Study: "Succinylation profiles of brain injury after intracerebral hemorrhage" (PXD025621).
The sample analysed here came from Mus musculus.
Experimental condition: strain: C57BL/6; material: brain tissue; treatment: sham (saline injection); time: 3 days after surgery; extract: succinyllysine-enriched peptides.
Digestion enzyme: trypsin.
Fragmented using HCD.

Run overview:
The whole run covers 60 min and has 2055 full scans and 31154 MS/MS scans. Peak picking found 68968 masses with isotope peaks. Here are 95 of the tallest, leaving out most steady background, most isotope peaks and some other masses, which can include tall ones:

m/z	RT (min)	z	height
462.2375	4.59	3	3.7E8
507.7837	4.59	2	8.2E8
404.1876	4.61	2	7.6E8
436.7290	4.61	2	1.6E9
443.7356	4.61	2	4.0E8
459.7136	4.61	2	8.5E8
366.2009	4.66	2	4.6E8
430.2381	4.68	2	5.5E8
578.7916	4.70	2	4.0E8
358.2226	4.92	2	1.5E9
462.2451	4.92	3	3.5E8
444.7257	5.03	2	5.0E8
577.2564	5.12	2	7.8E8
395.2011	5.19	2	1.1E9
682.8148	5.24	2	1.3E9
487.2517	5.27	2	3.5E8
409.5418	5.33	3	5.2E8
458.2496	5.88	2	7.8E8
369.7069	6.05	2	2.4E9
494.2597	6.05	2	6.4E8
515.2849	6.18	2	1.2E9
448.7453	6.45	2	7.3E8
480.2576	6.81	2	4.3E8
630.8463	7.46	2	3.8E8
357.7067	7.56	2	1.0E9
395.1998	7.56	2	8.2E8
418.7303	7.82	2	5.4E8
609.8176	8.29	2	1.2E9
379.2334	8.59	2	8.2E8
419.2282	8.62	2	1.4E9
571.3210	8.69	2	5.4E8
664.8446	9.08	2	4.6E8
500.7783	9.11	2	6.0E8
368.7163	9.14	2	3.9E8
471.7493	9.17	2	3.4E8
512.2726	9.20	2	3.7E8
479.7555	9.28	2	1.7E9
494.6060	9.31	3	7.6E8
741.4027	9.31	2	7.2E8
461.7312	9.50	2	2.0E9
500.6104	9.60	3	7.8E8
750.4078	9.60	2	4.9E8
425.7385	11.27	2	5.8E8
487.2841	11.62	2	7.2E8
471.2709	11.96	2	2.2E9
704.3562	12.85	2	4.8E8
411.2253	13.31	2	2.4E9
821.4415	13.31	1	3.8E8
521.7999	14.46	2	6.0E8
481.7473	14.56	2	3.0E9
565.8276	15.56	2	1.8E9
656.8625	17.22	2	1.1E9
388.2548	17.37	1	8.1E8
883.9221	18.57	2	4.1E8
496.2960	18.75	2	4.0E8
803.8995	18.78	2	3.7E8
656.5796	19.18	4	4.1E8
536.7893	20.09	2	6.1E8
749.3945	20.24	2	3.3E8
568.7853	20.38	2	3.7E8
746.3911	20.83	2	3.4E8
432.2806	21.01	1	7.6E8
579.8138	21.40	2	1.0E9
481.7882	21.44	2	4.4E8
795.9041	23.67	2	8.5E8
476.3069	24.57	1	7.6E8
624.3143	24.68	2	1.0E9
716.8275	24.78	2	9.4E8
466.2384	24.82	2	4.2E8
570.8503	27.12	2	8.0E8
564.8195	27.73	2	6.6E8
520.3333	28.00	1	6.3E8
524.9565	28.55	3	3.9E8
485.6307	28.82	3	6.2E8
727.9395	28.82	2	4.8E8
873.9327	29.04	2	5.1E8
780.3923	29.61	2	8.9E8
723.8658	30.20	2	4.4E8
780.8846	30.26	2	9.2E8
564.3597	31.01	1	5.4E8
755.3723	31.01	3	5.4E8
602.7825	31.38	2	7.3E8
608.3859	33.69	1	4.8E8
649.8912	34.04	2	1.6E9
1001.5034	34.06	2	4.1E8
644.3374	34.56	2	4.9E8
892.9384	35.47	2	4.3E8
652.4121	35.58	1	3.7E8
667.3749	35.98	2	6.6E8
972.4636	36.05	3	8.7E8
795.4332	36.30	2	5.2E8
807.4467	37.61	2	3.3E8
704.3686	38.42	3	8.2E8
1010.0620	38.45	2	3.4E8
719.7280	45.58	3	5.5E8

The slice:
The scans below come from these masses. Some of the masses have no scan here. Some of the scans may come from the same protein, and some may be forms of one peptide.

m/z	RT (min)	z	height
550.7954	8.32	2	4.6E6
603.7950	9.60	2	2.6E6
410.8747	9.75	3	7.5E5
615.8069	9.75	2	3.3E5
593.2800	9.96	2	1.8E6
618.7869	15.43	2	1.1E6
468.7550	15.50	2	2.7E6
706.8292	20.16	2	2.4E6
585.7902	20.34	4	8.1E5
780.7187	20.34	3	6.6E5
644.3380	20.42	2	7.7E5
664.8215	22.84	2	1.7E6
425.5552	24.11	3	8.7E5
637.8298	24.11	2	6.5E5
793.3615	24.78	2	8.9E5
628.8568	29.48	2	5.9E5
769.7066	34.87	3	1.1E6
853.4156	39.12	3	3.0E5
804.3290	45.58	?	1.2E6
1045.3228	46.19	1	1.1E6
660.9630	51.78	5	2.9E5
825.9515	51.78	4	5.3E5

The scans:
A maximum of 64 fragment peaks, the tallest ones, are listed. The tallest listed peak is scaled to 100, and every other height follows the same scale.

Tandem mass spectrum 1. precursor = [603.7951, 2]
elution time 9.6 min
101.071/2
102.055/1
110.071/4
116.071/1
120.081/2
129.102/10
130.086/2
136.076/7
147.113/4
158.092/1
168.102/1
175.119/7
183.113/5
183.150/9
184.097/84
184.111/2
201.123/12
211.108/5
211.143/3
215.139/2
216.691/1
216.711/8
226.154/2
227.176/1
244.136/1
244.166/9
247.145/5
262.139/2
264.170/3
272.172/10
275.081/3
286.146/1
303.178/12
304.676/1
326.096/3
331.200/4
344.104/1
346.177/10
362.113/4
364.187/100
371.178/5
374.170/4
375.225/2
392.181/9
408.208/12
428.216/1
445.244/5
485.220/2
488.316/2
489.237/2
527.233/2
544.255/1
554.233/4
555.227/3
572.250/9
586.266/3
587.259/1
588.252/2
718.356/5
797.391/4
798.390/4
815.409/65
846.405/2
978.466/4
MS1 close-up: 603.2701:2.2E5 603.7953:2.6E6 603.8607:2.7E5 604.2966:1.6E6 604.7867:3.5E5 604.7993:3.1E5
Sequence: K[+100.0160]YPIC[+57.0215]NSPK, confident
Protein: Receptor-type tyrosine-protein phosphatase zeta (Ptprz1, B9EKR1)
Fragment ions: 364.19 is a2; 815.41 is y7; 408.21 is y7^2; 201.12 is a1; 129.10 is y1-H2O; 572.25 is PIC[+57.0215]NS internal; 244.17 is y2; 183.15 is PI-CO internal; 392.18 is b2; 136.08 is imm. Y; 371.18 is PIC[+57.0215] internal; 718.36 is y6; 445.24 is y4; 798.39 is y7-NH3; 331.20 is y3; 147.11 is y1; 797.39 is y7-H2O; 978.47 is y8; 362.11 is C[+57.0215]NS internal; 374.17 is b2-H2O; 211.14 is PI internal; 275.08 is C[+57.0215]N internal; 226.15 is y2-H2O; 130.09 is y1-NH3; 485.22 is PIC[+57.0215]N internal; 588.25 is y5-NH3; 489.24 is b3; 344.10 is C[+57.0215]NS-H2O internal; 587.26 is y5-H2O; 428.22 is y4-NH3

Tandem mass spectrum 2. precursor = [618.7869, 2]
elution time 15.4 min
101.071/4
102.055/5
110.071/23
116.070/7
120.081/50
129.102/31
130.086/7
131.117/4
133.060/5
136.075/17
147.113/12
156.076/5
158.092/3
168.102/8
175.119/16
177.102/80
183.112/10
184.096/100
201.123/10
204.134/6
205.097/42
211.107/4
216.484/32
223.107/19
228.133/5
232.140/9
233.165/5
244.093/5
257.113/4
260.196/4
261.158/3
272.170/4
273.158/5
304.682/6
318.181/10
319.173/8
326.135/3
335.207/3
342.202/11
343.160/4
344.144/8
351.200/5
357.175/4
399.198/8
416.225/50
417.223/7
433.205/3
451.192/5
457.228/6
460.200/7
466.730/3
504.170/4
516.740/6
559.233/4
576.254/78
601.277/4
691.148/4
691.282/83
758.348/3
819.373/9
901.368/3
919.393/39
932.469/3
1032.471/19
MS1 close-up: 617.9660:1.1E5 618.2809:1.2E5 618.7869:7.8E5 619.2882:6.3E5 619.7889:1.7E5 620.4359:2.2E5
Sequence: GFLK[+100.0160]DC[+57.0215]PSGR, confident
Protein: Visinin-like protein 1 (Vsnl1, P62761)
Fragment ions: 691.28 is y6; 177.10 is a2; 576.25 is y5; 416.23 is y4; 120.08 is imm. F; 205.10 is b2; 919.39 is y7; 1032.47 is y8; 175.12 is y1; 342.20 is LK[+100.0160] internal; 318.18 is b3; 232.14 is y2; 399.20 is y4-NH3; 319.17 is y3; 344.14 is K[+100.0160]D internal; 460.20 is y7^2; 516.74 is y8^2; 457.23 is LK[+100.0160]D internal; 233.17 is FL-CO internal; 451.19 is b7-NH3^2; 559.23 is y5-NH3; 158.09 is y1-NH3; 901.37 is b7-NH3; 261.16 is FL internal

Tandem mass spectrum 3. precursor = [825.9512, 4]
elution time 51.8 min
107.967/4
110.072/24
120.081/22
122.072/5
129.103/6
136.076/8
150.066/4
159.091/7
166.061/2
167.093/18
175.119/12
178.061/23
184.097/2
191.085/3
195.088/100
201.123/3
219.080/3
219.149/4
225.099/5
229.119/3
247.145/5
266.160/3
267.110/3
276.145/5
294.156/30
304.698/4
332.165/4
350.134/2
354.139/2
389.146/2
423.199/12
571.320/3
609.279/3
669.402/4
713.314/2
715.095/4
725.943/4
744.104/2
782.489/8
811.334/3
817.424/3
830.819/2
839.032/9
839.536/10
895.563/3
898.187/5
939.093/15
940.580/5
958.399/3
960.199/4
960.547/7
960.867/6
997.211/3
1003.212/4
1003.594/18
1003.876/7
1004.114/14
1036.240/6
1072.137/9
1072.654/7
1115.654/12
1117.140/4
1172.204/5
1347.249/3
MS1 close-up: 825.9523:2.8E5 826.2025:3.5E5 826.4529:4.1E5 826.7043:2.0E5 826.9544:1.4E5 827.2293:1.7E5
Sequence: GHVEWSDFLSHESLLLLLQLRPQNSLLR, confident
Protein: PHD finger protein 24 (Phf24, Q80TL4)
Fragment ions: 195.09 is b2; 294.16 is b3; 110.07 is imm. H; 120.08 is imm. F; 167.09 is a2; 1003.59 is y17^2; 939.09 is y16^2; 1115.65 is y19^2; 175.12 is y1; 423.20 is b4; 839.54 is y14^2 iso1; 839.03 is y14^2; 1072.14 is y18^2; 782.49 is y13^2; 159.09 is imm. W; 1036.24 is y26^3; 898.19 is y23^3; 225.10 is SH internal; 1172.20 is y20^2; 276.15 is b3-H2O; 715.10 is y18^3; 960.20 is y24^3; 1003.21 is y25^3; 725.94 is y12^2; 669.40 is y11^2; 811.33 is b7; 958.40 is b8; 201.12 is LS internal; 229.12 is VE internal; 609.28 is b5; 895.56 is y15^2; 267.11 is HE internal; 266.16 is a3; 350.13 is SDF internal; 354.14 is SHE internal; 830.82 is y21^3; 389.15 is WSD internal; 744.10 is y19^3

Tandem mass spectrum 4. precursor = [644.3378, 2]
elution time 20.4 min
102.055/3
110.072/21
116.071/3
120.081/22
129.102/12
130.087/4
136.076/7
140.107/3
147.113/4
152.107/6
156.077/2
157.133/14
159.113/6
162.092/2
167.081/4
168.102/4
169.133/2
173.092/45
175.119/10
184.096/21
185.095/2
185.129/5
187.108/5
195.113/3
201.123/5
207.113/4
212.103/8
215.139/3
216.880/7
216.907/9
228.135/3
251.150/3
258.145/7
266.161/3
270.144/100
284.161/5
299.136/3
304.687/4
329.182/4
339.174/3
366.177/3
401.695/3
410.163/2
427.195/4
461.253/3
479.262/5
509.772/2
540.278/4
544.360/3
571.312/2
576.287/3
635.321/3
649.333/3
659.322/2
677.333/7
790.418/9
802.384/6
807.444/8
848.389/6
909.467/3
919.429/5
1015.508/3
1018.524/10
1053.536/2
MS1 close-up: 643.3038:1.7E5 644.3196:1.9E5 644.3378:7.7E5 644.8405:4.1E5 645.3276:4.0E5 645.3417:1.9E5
Sequence: PNSGAIHLK[+100.0160]PPG, probable
Protein: PHD finger protein 24 (Phf24, Q80TL4)
Fragment ions: 270.14 is y3; 173.09 is y2; 110.07 is imm. H; 157.13 is AI-CO internal; 1018.52 is b9; 790.42 is b8; 212.10 is b2; 677.33 is b7; 185.13 is AI internal; 479.26 is HLK[+100.0160] internal; 329.18 is SGAI internal; 427.20 is b5; 540.28 is b6; 251.15 is IH internal; 339.17 is b7^2; 635.32 is precursor-H2O^2; 195.11 is PP internal; 299.14 is b3; 509.77 is b9^2; 659.32 is b7-H2O; 410.16 is b5-NH3

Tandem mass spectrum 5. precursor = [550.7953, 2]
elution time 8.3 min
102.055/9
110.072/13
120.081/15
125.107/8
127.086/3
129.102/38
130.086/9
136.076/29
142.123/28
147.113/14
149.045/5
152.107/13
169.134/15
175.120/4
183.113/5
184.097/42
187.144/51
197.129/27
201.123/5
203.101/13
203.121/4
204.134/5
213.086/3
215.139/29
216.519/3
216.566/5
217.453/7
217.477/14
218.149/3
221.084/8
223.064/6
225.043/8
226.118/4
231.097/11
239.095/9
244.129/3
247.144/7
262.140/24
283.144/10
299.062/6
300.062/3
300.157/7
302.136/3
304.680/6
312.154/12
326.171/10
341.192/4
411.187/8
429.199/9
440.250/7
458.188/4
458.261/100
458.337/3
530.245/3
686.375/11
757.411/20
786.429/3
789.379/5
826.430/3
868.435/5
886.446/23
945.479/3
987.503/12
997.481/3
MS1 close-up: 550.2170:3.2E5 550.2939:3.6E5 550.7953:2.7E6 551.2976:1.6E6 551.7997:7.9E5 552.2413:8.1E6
Sequence: LTEAK[+100.0160]PVDK, confident
Protein: Large ribosomal subunit protein bL12m (Mrpl12, Q9DB15)
Fragment ions: 458.26 is y4; 187.14 is a2; 129.10 is y1-H2O; 215.14 is b2; 197.13 is b2-H2O; 262.14 is y2; 886.45 is y7; 757.41 is y6; 147.11 is y1; 203.10 is TE-CO internal; 312.15 is PVD internal; 987.50 is y8; 231.10 is TE internal; 686.38 is y5; 326.17 is b3-H2O; 130.09 is y1-NH3; 102.06 is imm. E; 429.20 is EAK[+100.0160] internal; 411.19 is EAK[+100.0160]-H2O internal; 440.25 is y4-H2O; 300.16 is AK[+100.0160] internal; 868.44 is y7-H2O; 244.13 is y2-H2O; 302.14 is TEA internal; 213.09 is TE-H2O internal; 530.25 is TEAK[+100.0160] internal

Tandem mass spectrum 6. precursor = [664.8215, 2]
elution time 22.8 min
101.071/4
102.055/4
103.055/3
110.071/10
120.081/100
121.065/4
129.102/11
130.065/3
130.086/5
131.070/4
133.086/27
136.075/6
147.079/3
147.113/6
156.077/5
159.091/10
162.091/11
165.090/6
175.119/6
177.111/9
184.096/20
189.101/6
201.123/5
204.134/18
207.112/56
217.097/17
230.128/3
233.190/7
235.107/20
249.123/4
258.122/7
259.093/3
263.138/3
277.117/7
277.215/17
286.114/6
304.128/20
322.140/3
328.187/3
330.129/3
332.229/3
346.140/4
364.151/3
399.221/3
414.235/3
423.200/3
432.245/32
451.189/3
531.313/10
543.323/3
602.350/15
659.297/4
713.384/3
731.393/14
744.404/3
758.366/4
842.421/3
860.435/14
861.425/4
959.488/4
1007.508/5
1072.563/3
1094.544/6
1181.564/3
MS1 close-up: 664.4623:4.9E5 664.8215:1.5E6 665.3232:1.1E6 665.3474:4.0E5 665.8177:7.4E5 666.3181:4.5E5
Sequence: FSSFEEAVK[+100.0160]GK, confident
Protein: Receptor-type tyrosine-protein phosphatase zeta (Ptprz1, B9EKR1)
Fragment ions: 120.08 is imm. F; 207.11 is a2; 432.25 is y3; 235.11 is b2; 304.13 is b3-H2O; 204.13 is y2; 217.10 is b2-H2O; 602.35 is y5; 731.39 is y6; 860.44 is y7; 129.10 is y1-H2O; 531.31 is y4; 277.12 is FE internal; 147.11 is y1; 1094.54 is y9; 1007.51 is y8; 130.09 is y1-NH3; 249.12 is FE-CO internal; 102.06 is imm. E; 346.14 is SFE-H2O internal; 1181.56 is y10; 414.24 is y3-H2O; 399.22 is AVK[+100.0160] internal; 259.09 is EE internal; 330.13 is EEA internal; 842.42 is y7-H2O; 328.19 is VK[+100.0160] internal; 713.38 is y6-H2O; 364.15 is SFE internal; 322.14 is b3

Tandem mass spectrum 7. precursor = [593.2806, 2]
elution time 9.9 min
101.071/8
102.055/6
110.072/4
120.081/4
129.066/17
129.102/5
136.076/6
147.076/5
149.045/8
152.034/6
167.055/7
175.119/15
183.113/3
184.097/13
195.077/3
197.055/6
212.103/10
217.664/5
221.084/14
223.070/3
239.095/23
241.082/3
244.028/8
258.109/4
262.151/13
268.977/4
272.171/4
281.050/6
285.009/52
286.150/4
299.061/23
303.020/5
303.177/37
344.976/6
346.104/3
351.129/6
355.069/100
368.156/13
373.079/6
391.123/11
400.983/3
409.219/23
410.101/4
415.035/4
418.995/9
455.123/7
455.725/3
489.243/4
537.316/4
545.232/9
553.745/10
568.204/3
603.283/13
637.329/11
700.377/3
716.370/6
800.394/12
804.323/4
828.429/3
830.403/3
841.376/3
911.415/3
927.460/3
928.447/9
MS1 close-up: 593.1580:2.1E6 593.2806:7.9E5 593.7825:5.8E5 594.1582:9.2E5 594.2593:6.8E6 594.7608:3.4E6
Sequence: EQQYK[+100.0160]FSR, confident
Protein: Receptor-type tyrosine-protein phosphatase zeta (Ptprz1, B9EKR1)
Fragment ions: 409.22 is y3; 175.12 is y1; 262.15 is y2; 368.16 is b3-H2O; 800.39 is y5; 637.33 is y4; 928.45 is y6; 101.07 is imm. Q; 136.08 is imm. Y; 102.06 is a1; 120.08 is imm. F; 258.11 is b2; 455.73 is y6-H2O^2; 241.08 is b2-NH3

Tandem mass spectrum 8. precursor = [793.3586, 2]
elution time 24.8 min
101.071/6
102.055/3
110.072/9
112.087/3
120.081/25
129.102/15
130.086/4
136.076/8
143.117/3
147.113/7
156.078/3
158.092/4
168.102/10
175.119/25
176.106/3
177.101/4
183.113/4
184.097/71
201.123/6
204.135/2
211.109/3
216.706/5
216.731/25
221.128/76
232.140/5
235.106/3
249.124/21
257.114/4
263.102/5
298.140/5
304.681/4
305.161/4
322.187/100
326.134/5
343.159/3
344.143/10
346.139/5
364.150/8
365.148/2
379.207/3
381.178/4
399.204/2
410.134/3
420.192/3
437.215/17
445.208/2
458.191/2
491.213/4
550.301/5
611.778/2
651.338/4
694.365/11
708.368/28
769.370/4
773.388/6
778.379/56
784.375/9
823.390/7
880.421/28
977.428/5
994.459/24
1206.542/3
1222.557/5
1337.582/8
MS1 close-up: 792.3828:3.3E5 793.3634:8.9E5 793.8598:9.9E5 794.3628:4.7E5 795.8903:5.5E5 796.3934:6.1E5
Sequence: TFDK[+100.0160]NGDGTIDFR, confident
Protein: Visinin-like protein 1 (Vsnl1, P62761) (or a close relative)
Fragment ions: 322.19 is y2; 221.13 is a2; 880.42 is y8; 708.37 is y6; 175.12 is y1; 120.08 is imm. F; 994.46 is y9; 249.12 is b2; 437.22 is y3; 344.14 is DK[+100.0160] internal; 1337.58 is y11; 364.15 is b3; 823.39 is y7; 977.43 is y9-NH3; 263.10 is FD internal; 1222.56 is y10; 550.30 is y4; 346.14 is b3-H2O; 158.09 is y1-NH3; 305.16 is y2-NH3; 491.21 is FDK[+100.0160] internal; 651.34 is y5; 420.19 is y3-NH3; 343.16 is K[+100.0160]N internal; 112.09 is imm. R-NH3; 235.11 is FD-CO internal; 458.19 is DK[+100.0160]N internal; 611.78 is y10^2

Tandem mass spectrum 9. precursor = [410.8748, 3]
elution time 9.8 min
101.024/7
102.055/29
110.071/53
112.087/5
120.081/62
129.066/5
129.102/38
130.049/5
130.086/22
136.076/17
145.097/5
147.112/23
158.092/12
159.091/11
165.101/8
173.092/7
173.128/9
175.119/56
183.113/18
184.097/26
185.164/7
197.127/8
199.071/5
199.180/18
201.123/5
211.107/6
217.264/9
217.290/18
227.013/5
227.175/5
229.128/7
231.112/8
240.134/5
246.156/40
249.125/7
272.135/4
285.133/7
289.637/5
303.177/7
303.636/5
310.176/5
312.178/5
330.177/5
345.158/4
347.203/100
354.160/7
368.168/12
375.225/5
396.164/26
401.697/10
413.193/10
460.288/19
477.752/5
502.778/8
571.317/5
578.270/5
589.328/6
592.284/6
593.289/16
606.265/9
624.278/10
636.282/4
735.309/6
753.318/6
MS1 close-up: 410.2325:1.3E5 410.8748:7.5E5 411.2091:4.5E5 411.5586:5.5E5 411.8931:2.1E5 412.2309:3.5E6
Sequence: EFHK[+100.0160]EITAR, confident
Protein: Phosphatidylglycerophosphatase and protein-tyrosine phosphatase 1 (Ptpmt1, Q66GT5)
Fragment ions: 347.20 is y3; 120.08 is imm. F; 175.12 is y1; 110.07 is imm. H; 246.16 is y2; 102.06 is a1; 396.16 is b3-H2O; 460.29 is y4; 158.09 is y1-NH3; 624.28 is b4-H2O; 165.10 is y3-H2O^2; 173.09 is TA internal; 249.13 is a2; 285.13 is FH internal; 229.13 is y2-NH3; 753.32 is b5-H2O; 589.33 is y5; 145.10 is TA-CO internal; 477.75 is y7^2; 571.32 is y5-H2O; 112.09 is imm. R-NH3; 330.18 is y3-NH3

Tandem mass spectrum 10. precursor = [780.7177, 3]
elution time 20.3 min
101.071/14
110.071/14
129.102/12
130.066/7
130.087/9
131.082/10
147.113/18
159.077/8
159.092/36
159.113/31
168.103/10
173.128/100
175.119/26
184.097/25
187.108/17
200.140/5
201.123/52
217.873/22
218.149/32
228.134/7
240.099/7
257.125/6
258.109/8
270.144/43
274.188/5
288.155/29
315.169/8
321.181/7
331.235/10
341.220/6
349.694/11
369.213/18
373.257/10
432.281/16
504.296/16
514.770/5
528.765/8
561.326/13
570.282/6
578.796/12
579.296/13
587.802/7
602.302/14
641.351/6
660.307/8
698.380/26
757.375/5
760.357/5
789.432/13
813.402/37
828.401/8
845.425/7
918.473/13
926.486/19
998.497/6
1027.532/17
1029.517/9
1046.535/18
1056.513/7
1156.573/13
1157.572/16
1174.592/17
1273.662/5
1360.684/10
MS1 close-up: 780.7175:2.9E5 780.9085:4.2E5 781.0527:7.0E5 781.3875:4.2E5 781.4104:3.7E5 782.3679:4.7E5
Sequence: ASWTRPEK[+100.0160]QETLDGHMVVR, confident
Protein: Neural cell adhesion molecule 1 (Ncam1, A0A0A6YY91)
Fragment ions: 813.40 is y7; 159.09 is imm. W; 698.38 is y6; 175.12 is y1; 926.49 is y8; 1027.53 is y9; 504.30 is y4; 1157.57 is y10 iso1; 602.30 is b5; 110.07 is imm. H; 101.07 is imm. Q; 1156.57 is y10; 579.30 is y10^2 iso1; 578.80 is y10^2; 349.69 is y6^2; 373.26 is y3; 131.08 is a2; 159.08 is b2; 828.40 is b7; 528.77 is b8^2; 1056.51 is b8; 321.18 is y5^2; 641.35 is y5; 570.28 is y10-NH3^2; 998.50 is y16^2; 274.19 is y2

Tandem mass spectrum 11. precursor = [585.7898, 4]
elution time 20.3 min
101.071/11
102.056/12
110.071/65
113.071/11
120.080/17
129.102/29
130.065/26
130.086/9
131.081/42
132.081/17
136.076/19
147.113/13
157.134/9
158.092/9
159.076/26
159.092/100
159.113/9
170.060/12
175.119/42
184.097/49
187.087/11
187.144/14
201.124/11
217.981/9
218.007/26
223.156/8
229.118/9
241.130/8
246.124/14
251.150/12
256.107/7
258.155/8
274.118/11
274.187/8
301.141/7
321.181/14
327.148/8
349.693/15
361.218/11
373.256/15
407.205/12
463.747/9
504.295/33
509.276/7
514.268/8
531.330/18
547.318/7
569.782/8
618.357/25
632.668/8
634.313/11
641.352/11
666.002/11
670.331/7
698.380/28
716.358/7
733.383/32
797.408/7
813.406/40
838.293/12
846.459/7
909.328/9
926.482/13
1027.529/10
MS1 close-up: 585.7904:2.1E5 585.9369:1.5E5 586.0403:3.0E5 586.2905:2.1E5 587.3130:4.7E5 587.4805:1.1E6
The same neutral mass as scan 10, at another charge and at about the same time. The peaks in common include scan 10's y4, y5, y5^2, y6, y6^2, y7, y8 and y9.
Sequence: ASWTRPEK[+100.0160]QETLDGHMVVR, confident
Protein: Neural cell adhesion molecule 1 (Ncam1, A0A0A6YY91)
Fragment ions: 159.09 is imm. W; 110.07 is imm. H; 175.12 is y1; 131.08 is a2; 813.41 is y7; 504.30 is y4; 698.38 is y6; 159.08 is b2; 373.26 is y3; 349.69 is y6^2; 246.12 is SW-CO internal; 321.18 is y5^2; 926.48 is y8; 407.21 is y7^2; 102.06 is imm. E; 101.07 is imm. Q; 201.12 is LD-CO internal; 634.31 is y11-NH3^2; 641.35 is y5; 274.12 is SW internal; 666.00 is y16^3; 1027.53 is y9; 229.12 is LD internal; 463.75 is y8^2; 158.09 is y1-NH3; 258.16 is TR internal; 274.19 is y2; 514.27 is y9^2; 327.15 is b3-H2O; 569.78 is y10-H2O^2; 256.11 is SW-H2O internal

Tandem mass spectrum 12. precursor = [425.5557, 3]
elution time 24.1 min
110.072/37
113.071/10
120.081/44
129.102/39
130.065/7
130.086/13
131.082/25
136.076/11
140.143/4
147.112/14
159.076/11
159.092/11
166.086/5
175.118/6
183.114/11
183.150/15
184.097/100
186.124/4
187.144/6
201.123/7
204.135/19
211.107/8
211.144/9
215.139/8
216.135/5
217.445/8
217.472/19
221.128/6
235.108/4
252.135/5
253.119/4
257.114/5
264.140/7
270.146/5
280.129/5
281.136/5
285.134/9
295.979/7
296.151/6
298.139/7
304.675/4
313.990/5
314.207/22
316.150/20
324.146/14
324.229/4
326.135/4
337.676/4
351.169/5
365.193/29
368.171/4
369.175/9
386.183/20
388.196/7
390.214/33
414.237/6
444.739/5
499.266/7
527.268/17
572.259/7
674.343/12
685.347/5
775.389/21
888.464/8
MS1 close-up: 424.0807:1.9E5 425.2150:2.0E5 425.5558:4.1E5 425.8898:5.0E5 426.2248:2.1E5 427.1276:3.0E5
Sequence: ASK[+100.0160]ITFHWGK, confident
Protein: Receptor-type tyrosine-protein phosphatase zeta (Ptprz1, B9EKR1)
Fragment ions: 120.08 is imm. F; 129.10 is y1-H2O; 110.07 is imm. H; 390.21 is y3; 131.08 is a2; 775.39 is y6; 386.18 is TFH internal; 204.14 is y2; 527.27 is y4; 147.11 is y1; 130.09 is y1-NH3; 674.34 is y5; 159.08 is b2; 159.09 is imm. W; 369.18 is b3-H2O; 888.46 is y7; 499.27 is ITFH internal; 388.20 is y6^2; 264.14 is y4^2; 572.26 is TFHW internal; 444.74 is y7^2; 368.17 is TFH-H2O internal; 186.12 is y2-H2O; 337.68 is y5^2

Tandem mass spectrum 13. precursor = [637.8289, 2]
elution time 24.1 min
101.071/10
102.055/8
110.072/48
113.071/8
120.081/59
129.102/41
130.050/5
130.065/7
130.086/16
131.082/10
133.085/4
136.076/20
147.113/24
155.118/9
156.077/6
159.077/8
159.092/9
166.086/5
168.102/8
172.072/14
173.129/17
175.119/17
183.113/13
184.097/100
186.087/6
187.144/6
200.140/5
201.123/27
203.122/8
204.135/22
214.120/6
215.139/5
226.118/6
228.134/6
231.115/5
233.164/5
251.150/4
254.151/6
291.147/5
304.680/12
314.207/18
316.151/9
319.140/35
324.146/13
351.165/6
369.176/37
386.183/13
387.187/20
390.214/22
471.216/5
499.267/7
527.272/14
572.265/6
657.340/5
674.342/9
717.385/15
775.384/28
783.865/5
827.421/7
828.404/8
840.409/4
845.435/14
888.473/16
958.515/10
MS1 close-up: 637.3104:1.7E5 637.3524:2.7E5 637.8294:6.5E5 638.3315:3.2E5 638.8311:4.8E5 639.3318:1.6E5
Same neutral mass as scan 12, at another charge and at about the same time. The peaks in common include that scan's b2, y1, y2, y3, y4, y5, y6 and y7.
Sequence: ASK[+100.0160]ITFHWGK, confident
Protein: Receptor-type tyrosine-protein phosphatase zeta (Ptprz1, B9EKR1)
Fragment ions: 120.08 is imm. F; 110.07 is imm. H; 129.10 is y1-H2O; 369.18 is b3-H2O; 775.38 is y6; 147.11 is y1; 390.21 is y3; 204.14 is y2; 387.19 is b3; 130.09 is y1-NH3; 888.47 is y7; 527.27 is y4; 386.18 is TFH internal; 131.08 is a2; 159.09 is imm. W; 674.34 is y5; 159.08 is b2; 499.27 is ITFH internal; 572.27 is TFHW internal; 471.22 is FHW internal

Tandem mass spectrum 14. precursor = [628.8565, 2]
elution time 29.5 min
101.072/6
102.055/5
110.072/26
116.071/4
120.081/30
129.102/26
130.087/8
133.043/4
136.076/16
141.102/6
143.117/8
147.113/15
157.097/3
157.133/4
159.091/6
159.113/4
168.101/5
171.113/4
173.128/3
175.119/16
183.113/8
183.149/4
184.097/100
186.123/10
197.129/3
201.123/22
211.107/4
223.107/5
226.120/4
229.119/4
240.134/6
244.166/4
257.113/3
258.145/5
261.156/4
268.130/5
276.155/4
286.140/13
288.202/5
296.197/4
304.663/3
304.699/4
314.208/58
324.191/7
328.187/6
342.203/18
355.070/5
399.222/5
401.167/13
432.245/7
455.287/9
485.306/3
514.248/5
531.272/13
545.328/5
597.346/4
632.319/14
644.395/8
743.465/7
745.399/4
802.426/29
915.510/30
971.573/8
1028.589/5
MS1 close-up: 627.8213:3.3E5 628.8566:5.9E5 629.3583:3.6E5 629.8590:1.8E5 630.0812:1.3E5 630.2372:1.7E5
Sequence: GK[+100.0160]DIVVLGVEK, confident
Protein: Proteasome subunit alpha type-7 (Psma7, Q9Z2U0)
Fragment ions: 129.10 is y1-H2O; 147.11 is y1; 286.14 is b2; 401.17 is b3; 130.09 is y1-NH3; 971.57 is y9; 644.40 is y6; 432.25 is y4; 743.47 is y7; 545.33 is y5; 268.13 is b2-H2O; 258.15 is a2; 514.25 is b4; 102.06 is imm. E; 276.16 is y2

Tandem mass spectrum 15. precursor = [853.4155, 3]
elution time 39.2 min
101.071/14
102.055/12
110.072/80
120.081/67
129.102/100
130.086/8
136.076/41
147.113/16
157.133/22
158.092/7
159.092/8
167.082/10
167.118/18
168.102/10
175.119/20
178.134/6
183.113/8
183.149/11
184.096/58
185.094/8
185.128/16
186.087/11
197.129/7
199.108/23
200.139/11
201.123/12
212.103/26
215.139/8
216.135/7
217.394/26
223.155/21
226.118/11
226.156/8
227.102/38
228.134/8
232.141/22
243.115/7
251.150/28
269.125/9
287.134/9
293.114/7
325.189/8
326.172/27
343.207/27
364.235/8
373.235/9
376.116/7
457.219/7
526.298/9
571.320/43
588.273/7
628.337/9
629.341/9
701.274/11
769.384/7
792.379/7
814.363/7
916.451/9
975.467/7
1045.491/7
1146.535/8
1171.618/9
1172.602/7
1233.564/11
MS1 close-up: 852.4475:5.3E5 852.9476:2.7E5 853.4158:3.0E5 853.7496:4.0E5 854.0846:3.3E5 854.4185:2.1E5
Sequence: LAPEVMEDLVK[+100.0160]STEFNEHELK, probable
Protein: Visinin-like protein 1 (Vsnl1, P62761)
Fragment ions: 129.10 is y1-H2O; 110.07 is imm. H; 120.08 is imm. F; 326.17 is PEV internal; 157.13 is a2; 167.12 is b2-H2O; 185.13 is b2; 147.11 is y1; 102.06 is imm. E; 1233.56 is y10; 916.45 is y7; 526.30 is y4; 1146.54 is y9; 130.09 is y1-NH3; 769.38 is y6; 1045.49 is y8; 376.12 is MED internal

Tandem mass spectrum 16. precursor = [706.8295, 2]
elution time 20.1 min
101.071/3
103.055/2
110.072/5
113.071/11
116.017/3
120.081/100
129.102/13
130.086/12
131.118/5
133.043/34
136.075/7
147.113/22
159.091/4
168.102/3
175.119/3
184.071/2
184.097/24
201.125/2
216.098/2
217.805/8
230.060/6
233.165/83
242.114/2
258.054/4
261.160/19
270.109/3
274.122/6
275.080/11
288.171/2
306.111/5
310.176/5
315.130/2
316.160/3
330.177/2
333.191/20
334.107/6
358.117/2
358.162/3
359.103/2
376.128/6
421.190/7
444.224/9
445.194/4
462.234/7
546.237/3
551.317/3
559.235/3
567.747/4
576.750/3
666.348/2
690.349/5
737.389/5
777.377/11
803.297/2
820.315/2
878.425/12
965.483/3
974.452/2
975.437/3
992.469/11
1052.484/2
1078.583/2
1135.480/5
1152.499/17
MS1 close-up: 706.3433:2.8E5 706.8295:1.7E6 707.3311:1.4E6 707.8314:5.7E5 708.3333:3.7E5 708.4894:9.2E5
Sequence: FLC[+57.0215]NTSK[+100.0160]EWK, confident
Protein: Phosphatidylglycerophosphatase and protein-tyrosine phosphatase 1 (Ptpmt1, Q66GT5)
Fragment ions: 120.08 is imm. F; 233.17 is a2; 133.04 is imm. C(cam); 147.11 is y1; 333.19 is y2; 261.16 is b2; 1152.50 is y8; 129.10 is y1-H2O; 130.09 is y1-NH3; 878.43 is y6; 777.38 is y5; 992.47 is y7; 275.08 is C[+57.0215]N internal; 444.22 is y3-H2O; 462.23 is y3; 421.19 is b3; 376.13 is C[+57.0215]NT internal; 274.12 is LC[+57.0215] internal; 690.35 is y4; 1135.48 is y8-NH3; 445.19 is SK[+100.0160]E internal; 159.09 is imm. W; 567.75 is y8-H2O^2; 975.44 is y7-NH3; 576.75 is y8^2; 546.24 is TSK[+100.0160]E internal; 358.16 is K[+100.0160]E internal; 216.10 is NT internal; 358.12 is C[+57.0215]NT-H2O internal; 974.45 is y7-H2O

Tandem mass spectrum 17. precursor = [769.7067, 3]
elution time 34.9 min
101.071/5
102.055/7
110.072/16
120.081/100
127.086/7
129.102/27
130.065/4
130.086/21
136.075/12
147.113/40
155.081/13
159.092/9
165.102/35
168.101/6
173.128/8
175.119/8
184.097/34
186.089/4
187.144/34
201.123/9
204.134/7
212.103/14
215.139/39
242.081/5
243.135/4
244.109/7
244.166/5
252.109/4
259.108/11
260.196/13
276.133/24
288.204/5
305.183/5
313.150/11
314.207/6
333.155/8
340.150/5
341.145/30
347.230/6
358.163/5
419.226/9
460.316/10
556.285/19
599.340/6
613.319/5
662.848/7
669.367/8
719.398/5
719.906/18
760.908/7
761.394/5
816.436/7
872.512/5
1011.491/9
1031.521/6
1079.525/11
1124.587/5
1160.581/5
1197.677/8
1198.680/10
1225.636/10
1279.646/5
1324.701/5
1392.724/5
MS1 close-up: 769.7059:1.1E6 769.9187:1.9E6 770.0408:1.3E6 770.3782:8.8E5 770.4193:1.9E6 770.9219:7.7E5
Sequence: FQGWEK[+100.0160]ASLENTFIHNTGK, confident
Protein: Receptor-type tyrosine-protein phosphatase zeta (Ptprz1, B9EKR1)
Fragment ions: 120.08 is imm. F; 147.11 is y1; 129.10 is y1-H2O; 276.13 is b2; 130.09 is y1-NH3; 556.29 is y5; 110.07 is imm. H; 259.11 is b2-NH3; 419.23 is y4; 159.09 is imm. W; 333.16 is b3; 669.37 is y6; 102.06 is imm. E; 204.13 is y2; 816.44 is y7; 1031.52 is y9; 101.07 is imm. Q; 305.18 is y3; 1160.58 is y10

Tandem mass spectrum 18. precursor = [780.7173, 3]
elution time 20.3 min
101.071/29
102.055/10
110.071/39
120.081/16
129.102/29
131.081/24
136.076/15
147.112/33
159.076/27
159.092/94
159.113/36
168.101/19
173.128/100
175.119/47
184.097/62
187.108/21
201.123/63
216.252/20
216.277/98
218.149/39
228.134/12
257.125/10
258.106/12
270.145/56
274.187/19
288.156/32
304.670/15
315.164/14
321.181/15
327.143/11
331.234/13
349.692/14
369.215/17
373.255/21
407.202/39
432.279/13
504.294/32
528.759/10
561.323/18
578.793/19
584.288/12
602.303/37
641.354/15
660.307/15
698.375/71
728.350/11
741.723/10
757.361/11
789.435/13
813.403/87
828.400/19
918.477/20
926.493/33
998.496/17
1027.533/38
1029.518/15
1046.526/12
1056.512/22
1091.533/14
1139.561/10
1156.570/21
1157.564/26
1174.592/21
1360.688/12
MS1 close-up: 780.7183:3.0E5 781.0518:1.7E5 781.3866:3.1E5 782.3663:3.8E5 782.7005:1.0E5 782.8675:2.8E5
The same neutral mass as scan 11, at another charge and at about the same time. Shared peaks include that scan's y5, y5^2, y6, y6^2, y7, y7^2, y8 and y9.
Sequence: ASWTRPEK[+100.0160]QETLDGHMVVR, confident
Protein: Neural cell adhesion molecule 1 (Ncam1, A0A0A6YY91)
Fragment ions: 159.09 is imm. W; 813.40 is y7; 698.38 is y6; 175.12 is y1; 407.20 is y7^2; 110.07 is imm. H; 1027.53 is y9; 602.30 is b5; 926.49 is y8; 504.29 is y4; 101.07 is imm. Q; 159.08 is b2; 1157.56 is y10 iso1; 131.08 is a2; 1056.51 is b8; 1156.57 is y10; 373.26 is y3; 828.40 is b7; 274.19 is y2; 578.79 is y10^2; 998.50 is y16^2; 321.18 is y5^2; 641.35 is y5; 349.69 is y6^2; 1091.53 is y17^2; 258.11 is QE internal; 584.29 is b5-H2O; 327.14 is b3-H2O; 102.06 is imm. E; 528.76 is b8^2

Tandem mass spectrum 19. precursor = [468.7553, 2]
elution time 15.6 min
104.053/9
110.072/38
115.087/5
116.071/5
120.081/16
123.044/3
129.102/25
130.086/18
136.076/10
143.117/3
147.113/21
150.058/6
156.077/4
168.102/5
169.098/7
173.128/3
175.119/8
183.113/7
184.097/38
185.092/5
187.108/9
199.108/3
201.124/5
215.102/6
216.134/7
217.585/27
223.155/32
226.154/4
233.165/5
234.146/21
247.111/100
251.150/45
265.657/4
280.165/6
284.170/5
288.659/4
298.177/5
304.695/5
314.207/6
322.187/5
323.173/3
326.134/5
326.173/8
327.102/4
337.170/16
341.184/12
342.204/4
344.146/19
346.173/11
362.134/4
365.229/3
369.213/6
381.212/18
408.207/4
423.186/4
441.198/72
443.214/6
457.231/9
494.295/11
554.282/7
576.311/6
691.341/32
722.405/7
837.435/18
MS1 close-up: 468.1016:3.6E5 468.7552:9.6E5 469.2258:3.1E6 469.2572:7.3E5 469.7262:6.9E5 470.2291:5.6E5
Sequence: VDK[+100.0160]IFSK, confident
Protein: Visinin-like protein 1 (Vsnl1, P62761)
Fragment ions: 129.10 is y1-H2O; 147.11 is y1; 234.15 is y2; 837.44 is y6; 381.21 is y3; 130.09 is y1-NH3; 120.08 is imm. F; 494.30 is y4; 187.11 is a2; 216.13 is y2-H2O; 722.41 is y5; 215.10 is b2; 443.21 is b3

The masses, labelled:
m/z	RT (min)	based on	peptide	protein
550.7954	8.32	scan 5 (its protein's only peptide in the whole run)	LTEAK[+100.0160]PVDK	Mrpl12 (rests on one peptide)
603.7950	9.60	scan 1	K[+100.0160]YPIC[+57.0215]NSPK	Ptprz1
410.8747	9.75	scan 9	EFHK[+100.0160]EITAR	Ptpmt1
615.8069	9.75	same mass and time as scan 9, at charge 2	EFHK[+100.0160]EITAR	Ptpmt1
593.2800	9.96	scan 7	EQQYK[+100.0160]FSR	Ptprz1
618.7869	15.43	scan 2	GFLK[+100.0160]DC[+57.0215]PSGR	Vsnl1
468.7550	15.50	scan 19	VDK[+100.0160]IFSK	Vsnl1
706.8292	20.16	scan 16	FLC[+57.0215]NTSK[+100.0160]EWK	Ptpmt1
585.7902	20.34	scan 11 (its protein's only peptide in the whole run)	ASWTRPEK[+100.0160]QETLDGHMVVR	Ncam1 (rests on one peptide)
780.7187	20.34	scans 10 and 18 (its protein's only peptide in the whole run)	ASWTRPEK[+100.0160]QETLDGHMVVR	Ncam1 (rests on one peptide)
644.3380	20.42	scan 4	PNSGAIHLK[+100.0160]PPG	Phf24
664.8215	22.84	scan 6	FSSFEEAVK[+100.0160]GK	Ptprz1
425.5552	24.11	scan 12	ASK[+100.0160]ITFHWGK	Ptprz1
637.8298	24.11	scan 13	ASK[+100.0160]ITFHWGK	Ptprz1
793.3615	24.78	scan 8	TFDK[+100.0160]NGDGTIDFR	Vsnl1 (or a close relative)
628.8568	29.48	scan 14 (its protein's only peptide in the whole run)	GK[+100.0160]DIVVLGVEK	Psma7 (rests on one peptide)
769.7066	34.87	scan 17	FQGWEK[+100.0160]ASLENTFIHNTGK	Ptprz1
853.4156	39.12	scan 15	LAPEVMEDLVK[+100.0160]STEFNEHELK	Vsnl1
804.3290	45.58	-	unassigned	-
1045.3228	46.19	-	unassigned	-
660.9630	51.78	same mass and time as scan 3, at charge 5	GHVEWSDFLSHESLLLLLQLRPQNSLLR	Phf24
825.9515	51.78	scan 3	GHVEWSDFLSHESLLLLLQLRPQNSLLR	Phf24

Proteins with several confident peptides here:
- Scans 1, 6, 7, 12, 13 and 17: 5 peptides of Receptor-type tyrosine-protein phosphatase zeta (Ptprz1, B9EKR1). These scans cover residues 52-60, 82-100, 123-132, 163-173 and 287-294 of its 2312 residues.
- Scans 2, 8, 15 and 19: 4 peptides of Visinin-like protein 1 (Vsnl1, P62761). These scans cover residues 8-28, 33-42, 71-83 and 151-157 of its 191 residues. 1 of the peptides could also come from a close relative.
- Scans 3 and 4: 2 peptides of PHD finger protein 24 (Phf24, Q80TL4). These scans cover residues 261-288 and 389-400 of its 400 residues.
- Scans 9 and 16: 2 peptides of Phosphatidylglycerophosphatase and protein-tyrosine phosphatase 1 (Ptpmt1, Q66GT5). These scans cover residues 79-88 and 181-189 of its 193 residues.